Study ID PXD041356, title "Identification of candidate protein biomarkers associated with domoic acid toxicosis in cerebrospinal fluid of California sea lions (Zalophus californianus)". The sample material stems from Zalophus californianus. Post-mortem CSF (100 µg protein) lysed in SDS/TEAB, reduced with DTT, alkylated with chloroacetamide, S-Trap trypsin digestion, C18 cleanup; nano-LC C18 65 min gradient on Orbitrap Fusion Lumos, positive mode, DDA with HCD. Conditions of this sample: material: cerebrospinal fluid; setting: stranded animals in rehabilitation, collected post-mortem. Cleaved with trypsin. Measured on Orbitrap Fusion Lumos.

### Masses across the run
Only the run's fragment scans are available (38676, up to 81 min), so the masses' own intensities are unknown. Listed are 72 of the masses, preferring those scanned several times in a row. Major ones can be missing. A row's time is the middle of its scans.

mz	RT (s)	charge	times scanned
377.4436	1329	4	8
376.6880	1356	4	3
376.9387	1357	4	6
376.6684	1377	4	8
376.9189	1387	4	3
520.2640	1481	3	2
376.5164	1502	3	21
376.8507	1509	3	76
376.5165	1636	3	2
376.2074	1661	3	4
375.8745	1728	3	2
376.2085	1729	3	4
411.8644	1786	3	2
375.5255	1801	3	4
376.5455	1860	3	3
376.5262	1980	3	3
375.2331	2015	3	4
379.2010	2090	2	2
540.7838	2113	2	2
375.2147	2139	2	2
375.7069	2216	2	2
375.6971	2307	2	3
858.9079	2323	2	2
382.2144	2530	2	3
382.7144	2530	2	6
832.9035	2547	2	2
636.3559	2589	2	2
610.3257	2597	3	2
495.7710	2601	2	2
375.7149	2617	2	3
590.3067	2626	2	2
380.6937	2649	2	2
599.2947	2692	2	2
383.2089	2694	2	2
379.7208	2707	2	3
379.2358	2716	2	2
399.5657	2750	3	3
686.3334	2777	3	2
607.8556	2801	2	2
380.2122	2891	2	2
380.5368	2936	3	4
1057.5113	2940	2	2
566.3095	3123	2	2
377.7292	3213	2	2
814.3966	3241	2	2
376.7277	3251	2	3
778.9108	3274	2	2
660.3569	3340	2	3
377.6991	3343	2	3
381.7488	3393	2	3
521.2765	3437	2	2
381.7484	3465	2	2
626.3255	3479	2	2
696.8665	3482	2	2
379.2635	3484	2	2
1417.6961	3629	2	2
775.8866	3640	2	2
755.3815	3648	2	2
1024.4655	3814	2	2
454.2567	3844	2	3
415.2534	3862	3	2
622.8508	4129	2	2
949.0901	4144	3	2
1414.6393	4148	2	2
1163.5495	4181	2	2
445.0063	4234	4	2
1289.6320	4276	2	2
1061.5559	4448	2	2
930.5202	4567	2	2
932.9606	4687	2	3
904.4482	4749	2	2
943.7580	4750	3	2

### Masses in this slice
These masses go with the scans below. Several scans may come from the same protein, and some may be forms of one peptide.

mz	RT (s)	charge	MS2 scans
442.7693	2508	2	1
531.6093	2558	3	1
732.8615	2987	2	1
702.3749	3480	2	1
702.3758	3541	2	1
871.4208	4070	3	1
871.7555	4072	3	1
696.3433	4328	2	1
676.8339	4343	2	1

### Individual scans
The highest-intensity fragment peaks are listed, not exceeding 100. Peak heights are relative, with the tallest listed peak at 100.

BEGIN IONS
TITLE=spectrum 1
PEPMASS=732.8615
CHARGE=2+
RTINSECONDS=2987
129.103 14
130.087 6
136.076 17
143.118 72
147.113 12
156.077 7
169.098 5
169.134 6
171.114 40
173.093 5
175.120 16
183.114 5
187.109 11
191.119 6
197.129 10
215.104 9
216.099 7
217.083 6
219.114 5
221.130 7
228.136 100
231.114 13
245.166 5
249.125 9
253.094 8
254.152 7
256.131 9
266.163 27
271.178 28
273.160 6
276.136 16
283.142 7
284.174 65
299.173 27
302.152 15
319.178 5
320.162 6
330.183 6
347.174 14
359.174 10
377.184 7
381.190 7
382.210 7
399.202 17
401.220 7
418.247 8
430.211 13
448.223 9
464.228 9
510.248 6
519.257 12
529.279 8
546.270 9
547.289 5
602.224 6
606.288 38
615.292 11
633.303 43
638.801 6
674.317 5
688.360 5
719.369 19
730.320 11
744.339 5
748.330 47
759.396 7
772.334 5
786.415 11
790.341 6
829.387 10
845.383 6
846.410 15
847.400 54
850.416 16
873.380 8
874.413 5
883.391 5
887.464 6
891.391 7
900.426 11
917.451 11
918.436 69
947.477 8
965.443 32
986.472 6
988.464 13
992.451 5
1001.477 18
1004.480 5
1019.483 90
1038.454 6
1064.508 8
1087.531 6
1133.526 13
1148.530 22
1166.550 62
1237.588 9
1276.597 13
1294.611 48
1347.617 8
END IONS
Peak assignments: y1-H2O = 129.103 | y1-NH3 = 130.087 | a2 = 143.118 | y1 = 147.113 | b2 = 171.114 | internal-TA = 173.093 | internal-VD-CO = 187.109 | internal-AF-CO = 191.119 | internal-VD = 215.104 | internal-AF = 219.114 | internal-FT-CO = 221.130 | b3 = 228.136 | internal-FT-H2O = 231.114 | internal-FT = 249.125 | internal-DH = 253.094 | y2-H2O = 266.163 | a4 = 271.178 | internal-GAF = 276.136 | y2 = 284.174 | b4 = 299.173 | internal-AFT-H2O = 302.152 | internal-AFT = 320.162 | internal-GAFT = 377.184 | y3-H2O = 381.190 | y3 = 399.202 | y9^2 = 510.248 | b6-H2O = 529.279 | y4 = 546.270 | b6 = 547.289 | y5-H2O = 615.292 | y5 = 633.303 | y12-H2O^2 = 638.801 | y6-H2O = 730.320 | y6 = 748.330 | y7-H2O = 829.387 | y7 = 847.400 | y8-H2O = 900.426 | y8 = 918.436 | y9-H2O = 1001.477 | y9 = 1019.483 | y10 = 1166.550 | y11 = 1237.588 | y12-H2O = 1276.597 | y12 = 1294.611
Likeliest peptide: AVGAFTAVDSFDHK
P(correct): 99%
Likely interfering peptide: APSAHPEGVASEVDMLSSQER [z=3] - b2 = 169.098 | y1 = 175.120 | b3 = 256.131 | b5 = 464.228 | y4 = 519.257 | y5 = 606.288 | y6 = 719.369 | b9 = 846.410 | y7 = 850.416 | b10 = 917.451 | y8 = 965.443 | b11 = 1004.480 | y9 = 1064.508 | b12 = 1133.526 | b14 = 1347.617

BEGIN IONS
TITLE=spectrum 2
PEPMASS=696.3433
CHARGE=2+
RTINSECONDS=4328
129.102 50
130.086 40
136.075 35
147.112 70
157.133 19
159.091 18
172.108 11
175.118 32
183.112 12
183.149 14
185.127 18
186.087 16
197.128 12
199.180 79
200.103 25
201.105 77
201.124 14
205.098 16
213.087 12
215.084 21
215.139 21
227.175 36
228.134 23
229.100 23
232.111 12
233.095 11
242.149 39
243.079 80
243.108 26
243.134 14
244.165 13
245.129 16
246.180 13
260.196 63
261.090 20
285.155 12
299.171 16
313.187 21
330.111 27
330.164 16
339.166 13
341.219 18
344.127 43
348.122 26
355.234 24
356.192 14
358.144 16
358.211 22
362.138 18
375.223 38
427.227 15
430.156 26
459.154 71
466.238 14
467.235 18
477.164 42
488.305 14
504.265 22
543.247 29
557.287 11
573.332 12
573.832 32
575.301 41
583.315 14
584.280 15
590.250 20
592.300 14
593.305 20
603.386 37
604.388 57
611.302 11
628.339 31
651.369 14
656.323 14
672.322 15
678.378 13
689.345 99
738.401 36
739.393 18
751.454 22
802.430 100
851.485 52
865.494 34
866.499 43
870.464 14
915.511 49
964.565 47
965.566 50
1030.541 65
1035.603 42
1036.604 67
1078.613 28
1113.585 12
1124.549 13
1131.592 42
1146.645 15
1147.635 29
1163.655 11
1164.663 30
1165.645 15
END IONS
Peak assignments: y1-H2O = 129.102 | y1-NH3 = 130.086 | y1 = 147.112 | a2 = 233.095 | b2-H2O = 243.079 | y2 = 260.196 | b2 = 261.090 | internal-LNA = 299.171 | internal-MTD-H2O = 330.111 | internal-TDL = 330.164 | internal-LLN = 341.219 | b3-H2O = 344.127 | internal-MTD = 348.122 | b3 = 362.138 | y3 = 375.223 | internal-NAED = 430.156 | b4-H2O = 459.154 | b4 = 477.164 | y4 = 504.265 | y5-H2O = 557.287 | y5 = 575.301 | b5 = 590.250 | y6-NH3 = 672.322 | y6 = 689.345 | y7 = 802.430 | y8 = 915.511 | y9 = 1030.541 | y10-H2O = 1113.585 | y10 = 1131.592
Likeliest peptide: [Acetyl]-SMTDLLNAEDIK
P(correct): 99%
Likely interfering peptide: LAQNILSYLDLK [z=2] - b2 = 185.127 | b3 = 313.187 | b4 = 427.227 | y4 = 488.305 | y5 = 651.369 | y6 = 738.401 | y7 = 851.485 | y8 = 964.565 | y9 = 1078.613

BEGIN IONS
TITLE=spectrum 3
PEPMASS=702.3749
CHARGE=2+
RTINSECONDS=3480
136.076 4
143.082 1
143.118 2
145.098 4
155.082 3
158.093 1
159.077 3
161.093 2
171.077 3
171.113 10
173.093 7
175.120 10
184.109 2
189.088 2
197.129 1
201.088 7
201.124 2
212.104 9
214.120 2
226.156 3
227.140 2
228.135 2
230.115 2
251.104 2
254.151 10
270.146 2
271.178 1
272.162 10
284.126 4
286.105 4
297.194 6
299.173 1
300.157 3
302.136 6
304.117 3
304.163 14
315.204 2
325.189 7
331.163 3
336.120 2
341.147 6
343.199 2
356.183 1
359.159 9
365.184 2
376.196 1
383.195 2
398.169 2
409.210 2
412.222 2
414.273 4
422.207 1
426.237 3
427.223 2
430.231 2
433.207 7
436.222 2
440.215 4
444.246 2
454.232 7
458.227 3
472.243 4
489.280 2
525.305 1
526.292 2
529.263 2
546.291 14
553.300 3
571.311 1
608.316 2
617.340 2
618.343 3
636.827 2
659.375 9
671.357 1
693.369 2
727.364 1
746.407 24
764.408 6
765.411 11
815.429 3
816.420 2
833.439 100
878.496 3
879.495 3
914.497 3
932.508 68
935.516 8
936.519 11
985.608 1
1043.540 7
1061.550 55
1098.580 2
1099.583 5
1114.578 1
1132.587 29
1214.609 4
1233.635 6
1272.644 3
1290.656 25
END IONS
Peak assignments: a2 = 143.118 | internal-TA-CO = 145.098 | internal-TA-H2O = 155.082 | y1-NH3 = 158.093 | internal-GT = 159.077 | b2 = 171.113 | internal-TA = 173.093 | y1 = 175.120 | internal-AE = 201.088 | internal-SI = 201.124 | internal-GTA-H2O = 212.104 | internal-GTA = 230.115 | b3-H2O = 254.151 | b3 = 272.162 | internal-TAE-H2O = 284.126 | internal-AEV = 300.157 | internal-TAE = 302.136 | y2 = 304.163 | a4 = 315.204 | b4-H2O = 325.189 | b4 = 343.199 | internal-GTAE = 359.159 | y3 = 433.207 | a5 = 444.246 | b5-H2O = 454.232 | b5 = 472.243 | y4-NH3 = 529.263 | y4 = 546.291 | b6-H2O = 553.300 | b6 = 571.311 | y11-H2O^2 = 608.316 | y12-H2O^2 = 636.827 | y5 = 659.375 | p-H2O^2 = 693.369 | b8-H2O = 727.364 | y6 = 746.407 | y7-H2O = 815.429 | y7-NH3 = 816.420 | y7 = 833.439 | y8-H2O = 914.497 | y8 = 932.508 | y9-H2O = 1043.540 | y9 = 1061.550 | y10-H2O = 1114.578 | y10 = 1132.587 | y11 = 1233.635 | y12-H2O = 1272.644 | y12 = 1290.656
Likeliest peptide: IGTAEVSSILEER
P(correct): 99%
Likely interfering peptide: STDYGIFQINSR [z=2] - b2 = 189.088 | b3 = 304.117 | y3 = 376.196 | y4 = 489.280 | y5 = 617.340 | y6 = 764.408

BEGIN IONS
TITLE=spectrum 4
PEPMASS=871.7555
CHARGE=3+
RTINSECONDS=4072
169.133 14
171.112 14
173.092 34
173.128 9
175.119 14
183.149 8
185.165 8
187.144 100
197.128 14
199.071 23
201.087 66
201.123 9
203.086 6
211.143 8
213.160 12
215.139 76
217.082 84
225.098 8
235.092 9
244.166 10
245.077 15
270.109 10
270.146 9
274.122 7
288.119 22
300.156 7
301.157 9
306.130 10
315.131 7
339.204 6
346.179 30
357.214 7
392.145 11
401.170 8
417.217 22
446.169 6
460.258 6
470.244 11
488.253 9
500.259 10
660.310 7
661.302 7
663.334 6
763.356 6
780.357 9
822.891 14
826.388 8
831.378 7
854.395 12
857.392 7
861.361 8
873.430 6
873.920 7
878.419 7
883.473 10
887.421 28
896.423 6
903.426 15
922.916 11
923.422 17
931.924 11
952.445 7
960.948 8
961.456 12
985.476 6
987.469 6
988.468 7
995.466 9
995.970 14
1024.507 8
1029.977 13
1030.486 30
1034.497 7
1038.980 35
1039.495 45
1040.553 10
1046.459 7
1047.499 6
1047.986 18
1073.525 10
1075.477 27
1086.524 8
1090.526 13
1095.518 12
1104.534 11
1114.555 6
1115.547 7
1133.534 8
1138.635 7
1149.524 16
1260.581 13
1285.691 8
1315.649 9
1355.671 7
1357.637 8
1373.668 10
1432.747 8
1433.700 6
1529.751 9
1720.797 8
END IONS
Peak assignments: internal-IG = 171.112 | internal-AE-CO = 173.092 | internal-SL-CO = 173.128 | internal-LV-CO = 185.165 | a2 = 187.144 | b2-H2O = 197.128 | internal-AE = 201.087 | internal-SL = 201.123 | internal-MA = 203.086 | internal-LV = 213.160 | b2 = 215.139 | y2-H2O = 217.082 | y2 = 235.092 | internal-DE = 245.077 | internal-MAA = 274.122 | y3-H2O = 288.119 | internal-VAE = 300.156 | y3 = 306.130 | internal-AAGD = 315.131 | b3 = 346.179 | internal-DEF = 392.145 | internal-GVDE = 401.170 | b4 = 417.217 | a5 = 460.258 | b5-H2O = 470.244 | b5 = 488.253 | b7 = 660.310 | b17^2 = 822.891 | b18-H2O^2 = 878.419 | b18^2 = 887.421 | b9 = 903.426 | b19-NH3^2 = 952.445 | b19^2 = 960.948 | b19^2+i = 961.456 | b20-H2O^2 = 995.466 | b20-NH3^2 = 995.970 | y20^2 = 1034.497 | b21-H2O^2 = 1038.980 | b21^2 = 1047.986 | b11 = 1075.477 | b22-H2O^2 = 1095.518 | b22^2 = 1104.534 | b13 = 1260.581 | b14-H2O = 1355.671 | b14 = 1373.668 | b16 = 1529.751
Likeliest peptide: TLMAAGDKDGDGKIGVDEFSSLVAES isolated at M+1
P(correct): 99%

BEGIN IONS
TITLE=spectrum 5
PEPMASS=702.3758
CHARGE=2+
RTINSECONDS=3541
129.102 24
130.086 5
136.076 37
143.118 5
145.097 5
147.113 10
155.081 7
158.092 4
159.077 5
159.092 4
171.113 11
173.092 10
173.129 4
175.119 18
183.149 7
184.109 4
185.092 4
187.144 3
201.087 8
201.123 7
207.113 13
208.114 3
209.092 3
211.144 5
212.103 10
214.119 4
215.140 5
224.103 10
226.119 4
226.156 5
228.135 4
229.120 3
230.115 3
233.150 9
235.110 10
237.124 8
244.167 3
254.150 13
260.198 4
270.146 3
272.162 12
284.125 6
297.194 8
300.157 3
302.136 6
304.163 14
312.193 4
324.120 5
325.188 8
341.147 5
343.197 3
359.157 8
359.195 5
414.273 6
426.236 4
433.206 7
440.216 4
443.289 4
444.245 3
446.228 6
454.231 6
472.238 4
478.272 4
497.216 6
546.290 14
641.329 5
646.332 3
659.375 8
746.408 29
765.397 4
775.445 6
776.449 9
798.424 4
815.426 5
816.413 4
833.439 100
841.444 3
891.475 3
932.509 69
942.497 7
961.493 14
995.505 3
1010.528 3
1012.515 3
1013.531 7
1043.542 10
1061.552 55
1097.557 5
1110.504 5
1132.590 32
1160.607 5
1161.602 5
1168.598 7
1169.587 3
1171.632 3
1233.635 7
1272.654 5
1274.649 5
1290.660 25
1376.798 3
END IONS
Same precursor as scan 3. Shared peaks include scan 3's y5, y6, y7, y8, y9, y10, y11 and y12.
Peak assignments: a2 = 143.118 | internal-TA-CO = 145.097 | internal-TA-H2O = 155.081 | y1-NH3 = 158.092 | internal-GT = 159.077 | b2 = 171.113 | internal-TA = 173.092 | internal-SI-CO = 173.129 | y1 = 175.119 | internal-AE = 201.087 | internal-SI = 201.123 | internal-GTA-H2O = 212.103 | internal-EV = 229.120 | internal-GTA = 230.115 | a3 = 244.167 | b3-H2O = 254.150 | b3 = 272.162 | internal-TAE-H2O = 284.125 | internal-AEV = 300.157 | internal-TAE = 302.136 | y2 = 304.163 | b4-H2O = 325.188 | b4 = 343.197 | internal-GTAE = 359.157 | y3 = 433.206 | a5 = 444.245 | b5-H2O = 454.231 | b5 = 472.238 | y4 = 546.290 | y5 = 659.375 | y6 = 746.408 | y7-H2O = 815.426 | y7-NH3 = 816.413 | y7 = 833.439 | y8 = 932.509 | y9-H2O = 1043.542 | y9 = 1061.552 | y10 = 1132.590 | y11 = 1233.635 | y12-H2O = 1272.654 | y12 = 1290.660
Likeliest peptide: IGTAEVSSILEER
P(correct): 99%

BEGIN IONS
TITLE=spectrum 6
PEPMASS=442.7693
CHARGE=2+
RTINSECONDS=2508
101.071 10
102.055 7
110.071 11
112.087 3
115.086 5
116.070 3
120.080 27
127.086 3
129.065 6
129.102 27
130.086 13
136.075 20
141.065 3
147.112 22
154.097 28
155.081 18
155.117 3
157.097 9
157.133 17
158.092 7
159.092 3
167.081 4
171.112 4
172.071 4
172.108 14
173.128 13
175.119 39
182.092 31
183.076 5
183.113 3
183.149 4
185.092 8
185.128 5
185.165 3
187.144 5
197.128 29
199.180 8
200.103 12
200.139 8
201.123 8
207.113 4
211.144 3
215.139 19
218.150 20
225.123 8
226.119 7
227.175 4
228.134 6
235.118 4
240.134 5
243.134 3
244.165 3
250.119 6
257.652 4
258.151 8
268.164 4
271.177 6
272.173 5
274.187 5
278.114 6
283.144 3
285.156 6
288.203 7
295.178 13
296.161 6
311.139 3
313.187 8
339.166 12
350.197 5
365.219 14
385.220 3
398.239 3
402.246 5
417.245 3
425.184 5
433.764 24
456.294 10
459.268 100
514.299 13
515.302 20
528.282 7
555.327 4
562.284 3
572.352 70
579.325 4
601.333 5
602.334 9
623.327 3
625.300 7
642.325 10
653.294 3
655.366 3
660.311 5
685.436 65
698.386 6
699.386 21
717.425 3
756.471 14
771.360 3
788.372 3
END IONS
Peak assignments: a1 = 101.071 | imm R-NH3 = 112.087 | internal-AL-CO = 157.133 | y1-NH3 = 158.092 | internal-LG = 171.112 | internal-GN = 172.071 | a2 = 172.108 | y1 = 175.119 | b2-H2O = 182.092 | b2-NH3 = 183.076 | internal-AL = 185.128 | internal-LL-CO = 199.180 | b2 = 200.103 | internal-NI-CO = 200.139 | internal-LL = 227.175 | internal-NI = 228.134 | y2-NH3 = 271.177 | internal-LGN = 285.156 | y2 = 288.203 | b3-H2O = 295.178 | b3-NH3 = 296.161 | b3 = 313.187 | y3-NH3 = 385.220 | internal-LLGN = 398.239 | y3 = 402.246 | p-H2O^2 = 433.764 | y4 = 459.268 | y5-NH3 = 555.327 | y5 = 572.352 | b6-H2O = 579.325 | y6 = 685.436 | y7 = 756.471
Likeliest peptide: QALLGNIR
P(correct): 99%

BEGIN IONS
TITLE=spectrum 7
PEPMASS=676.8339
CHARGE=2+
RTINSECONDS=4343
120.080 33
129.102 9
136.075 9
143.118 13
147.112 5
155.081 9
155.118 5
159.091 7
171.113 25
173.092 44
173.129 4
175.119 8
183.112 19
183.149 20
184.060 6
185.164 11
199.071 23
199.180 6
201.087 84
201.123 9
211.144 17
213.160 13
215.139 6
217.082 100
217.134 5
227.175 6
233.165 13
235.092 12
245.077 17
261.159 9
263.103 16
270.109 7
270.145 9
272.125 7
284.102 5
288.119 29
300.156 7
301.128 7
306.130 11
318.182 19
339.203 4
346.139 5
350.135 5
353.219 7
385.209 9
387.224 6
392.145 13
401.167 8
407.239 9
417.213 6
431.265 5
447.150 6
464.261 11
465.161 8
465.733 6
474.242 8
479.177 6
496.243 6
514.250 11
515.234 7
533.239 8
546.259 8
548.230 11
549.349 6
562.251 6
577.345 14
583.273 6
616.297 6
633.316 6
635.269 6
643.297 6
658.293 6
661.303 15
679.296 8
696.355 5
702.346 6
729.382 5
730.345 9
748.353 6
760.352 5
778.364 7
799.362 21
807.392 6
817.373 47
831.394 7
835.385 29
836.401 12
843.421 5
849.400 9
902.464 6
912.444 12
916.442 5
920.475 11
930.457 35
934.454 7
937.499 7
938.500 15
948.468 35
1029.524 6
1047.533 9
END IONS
Peak assignments: imm F = 120.080 | a2 = 143.118 | b2 = 171.113 | y2-H2O = 217.082 | y2 = 235.092 | internal-GVD = 272.125 | y3-H2O = 288.119 | internal-VAE = 300.156 | y3 = 306.130 | b4 = 385.209 | internal-SSLV = 387.224 | internal-DEF = 392.145 | internal-GVDE = 401.167 | internal-DEFS = 479.177 | b5-H2O = 496.243 | b5 = 514.250 | b7-H2O = 730.345 | b7 = 748.353 | a8 = 807.392 | b8-H2O = 817.373 | b8 = 835.385 | a9 = 920.475 | b9-H2O = 930.457 | b9 = 948.468 | b10-H2O = 1029.524 | b10 = 1047.533
Likeliest peptide: IGVDEFSSLVAES
P(correct): 99%

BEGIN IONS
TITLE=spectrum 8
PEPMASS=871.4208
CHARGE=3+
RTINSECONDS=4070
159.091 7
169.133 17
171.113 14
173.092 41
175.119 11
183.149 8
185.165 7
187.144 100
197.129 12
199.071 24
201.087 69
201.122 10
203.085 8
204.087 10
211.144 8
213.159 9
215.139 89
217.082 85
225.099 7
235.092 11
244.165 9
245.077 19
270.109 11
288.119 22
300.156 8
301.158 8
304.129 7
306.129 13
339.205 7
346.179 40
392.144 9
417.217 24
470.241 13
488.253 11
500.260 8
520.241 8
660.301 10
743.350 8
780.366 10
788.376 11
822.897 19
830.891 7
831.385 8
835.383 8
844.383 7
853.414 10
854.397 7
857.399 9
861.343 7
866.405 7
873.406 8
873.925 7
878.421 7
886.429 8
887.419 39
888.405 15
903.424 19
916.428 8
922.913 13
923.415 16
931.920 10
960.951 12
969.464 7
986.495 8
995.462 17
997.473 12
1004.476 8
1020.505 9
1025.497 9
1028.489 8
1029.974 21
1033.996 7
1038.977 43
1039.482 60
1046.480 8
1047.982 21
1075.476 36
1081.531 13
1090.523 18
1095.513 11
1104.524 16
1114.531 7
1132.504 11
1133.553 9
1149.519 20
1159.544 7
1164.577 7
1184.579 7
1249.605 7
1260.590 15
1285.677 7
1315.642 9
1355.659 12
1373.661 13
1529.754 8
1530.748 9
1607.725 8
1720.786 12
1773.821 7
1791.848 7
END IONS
Compared with scan 7, the neutral mass is about 1259.59 Da heavier. Shared peaks include scan 7's y2 and y3. Shifted by that mass: that scan's b5 to 1773.821 (b18 here).
Peak assignments: internal-IG = 171.113 | internal-AE-CO = 173.092 | internal-LV-CO = 185.165 | a2 = 187.144 | b2-H2O = 197.129 | internal-AE = 201.087 | internal-SL = 201.122 | internal-MA = 203.085 | internal-LV = 213.159 | b2 = 215.139 | y2-H2O = 217.082 | y2 = 235.092 | internal-DE = 245.077 | y3-H2O = 288.119 | internal-VAE = 300.156 | y3 = 306.129 | b3 = 346.179 | internal-DEF = 392.144 | b4 = 417.217 | b5-H2O = 470.241 | b5 = 488.253 | b7 = 660.301 | b17^2 = 822.897 | b18-H2O^2 = 878.421 | b18^2 = 887.419 | b9 = 903.424 | b19^2 = 960.951 | b20-H2O^2 = 995.462 | b20^2 = 1004.476 | b21-H2O^2 = 1038.977 | b21-NH3^2 = 1039.482 | b21^2 = 1047.982 | b11 = 1075.476 | b22-H2O^2 = 1095.513 | b22^2 = 1104.524 | b12 = 1132.504 | b13 = 1260.590 | b14-H2O = 1355.659 | b14 = 1373.661 | b16 = 1529.754 | b16+i = 1530.748 | b18 = 1773.821
Likeliest peptide: TLMAAGDKDGDGKIGVDEFSSLVAES
P(correct): 99%

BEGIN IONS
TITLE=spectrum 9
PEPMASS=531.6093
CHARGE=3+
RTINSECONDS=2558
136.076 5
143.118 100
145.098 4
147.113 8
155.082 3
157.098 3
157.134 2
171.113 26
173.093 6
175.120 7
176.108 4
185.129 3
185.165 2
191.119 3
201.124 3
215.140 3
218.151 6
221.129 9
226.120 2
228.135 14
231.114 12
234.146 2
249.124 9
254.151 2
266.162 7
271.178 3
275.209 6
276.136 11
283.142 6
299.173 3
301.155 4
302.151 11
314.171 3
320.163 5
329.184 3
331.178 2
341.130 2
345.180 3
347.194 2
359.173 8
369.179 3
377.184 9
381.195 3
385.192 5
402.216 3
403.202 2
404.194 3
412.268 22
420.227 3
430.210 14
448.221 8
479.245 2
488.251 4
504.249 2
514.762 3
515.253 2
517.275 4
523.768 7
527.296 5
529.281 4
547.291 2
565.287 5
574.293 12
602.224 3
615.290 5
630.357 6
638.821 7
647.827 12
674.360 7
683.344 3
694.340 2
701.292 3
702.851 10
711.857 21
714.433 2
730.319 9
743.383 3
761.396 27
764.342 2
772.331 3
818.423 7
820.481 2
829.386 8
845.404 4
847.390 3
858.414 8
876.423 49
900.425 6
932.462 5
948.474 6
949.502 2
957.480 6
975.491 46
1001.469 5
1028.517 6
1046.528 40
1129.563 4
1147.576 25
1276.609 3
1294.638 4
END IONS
Relative to scan 1, the neutral mass is about 128.10 Da heavier. Recurring here: scan 1's b2, b3, b4, b6 and y1. Shifted by that mass: that scan's y2 to 412.268 (y3 here), y3 to 527.296 (y4 here), y4 to 674.360 (y5 here), y5 to 761.396 (y6 here), y6 to 876.423 (y7 here).
Peak assignments: a2 = 143.118 | internal-TA-CO = 145.098 | y1 = 147.113 | internal-TA-H2O = 155.082 | internal-VG = 157.098 | b2 = 171.113 | internal-TA = 173.093 | internal-FT-CO = 221.129 | b3 = 228.135 | internal-FT-H2O = 231.114 | internal-FT = 249.124 | internal-HK = 266.162 | a4 = 271.178 | y2 = 275.209 | internal-GAF = 276.136 | b4 = 299.173 | internal-AFT-H2O = 302.151 | internal-AFT = 320.163 | internal-GAFT = 377.184 | y3 = 412.268 | y8-H2O^2 = 479.245 | y8^2 = 488.251 | y9-H2O^2 = 514.762 | y9-NH3^2 = 515.253 | y9^2 = 523.768 | y4 = 527.296 | b6-H2O = 529.281 | b6 = 547.291 | y10-H2O^2 = 565.287 | y10^2 = 574.293 | y11-H2O^2 = 638.821 | y11^2 = 647.827 | y5 = 674.360 | y12^2 = 683.344 | y13-H2O^2 = 702.851 | y13^2 = 711.857 | y6-H2O = 743.383 | y6 = 761.396 | y7-H2O = 858.414 | y7 = 876.423 | y8-H2O = 957.480 | y8 = 975.491 | y9-H2O = 1028.517 | y9 = 1046.528 | y10-H2O = 1129.563 | y10 = 1147.576 | y11 = 1294.638
Likeliest peptide: AVGAFTAVDSFDHKK
P(correct): 99%

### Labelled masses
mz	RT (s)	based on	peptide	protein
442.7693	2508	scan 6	QALLGNIR	ATP5F1A
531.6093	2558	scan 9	AVGAFTAVDSFDHKK	PVALB
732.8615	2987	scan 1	AVGAFTAVDSFDHK	PVALB
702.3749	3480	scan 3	IGTAEVSSILEER	ATP5F1A
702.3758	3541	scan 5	IGTAEVSSILEER	ATP5F1A
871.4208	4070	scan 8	TLMAAGDKDGDGKIGVDEFSSLVAES	PVALB
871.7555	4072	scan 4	TLMAAGDKDGDGKIGVDEFSSLVAES isolated at M+1	PVALB
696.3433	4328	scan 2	[Acetyl]-SMTDLLNAEDIK	PVALB
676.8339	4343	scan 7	IGVDEFSSLVAES	PVALB

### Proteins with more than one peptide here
- Scans 1, 2, 4, 7, 8 and 9: 5 peptides of Parvalbumin (PVALB, A0A6J2DAZ8). These scans cover residues 2-13, 15-29 and 85-110 of its 110 residues.
- Scans 3, 5 and 6: 2 peptides of ATP synthase subunit alpha (ATP5F1A, A0A6J2BIK1). These scans cover residues 46-58 and 520-527 of its 553 residues.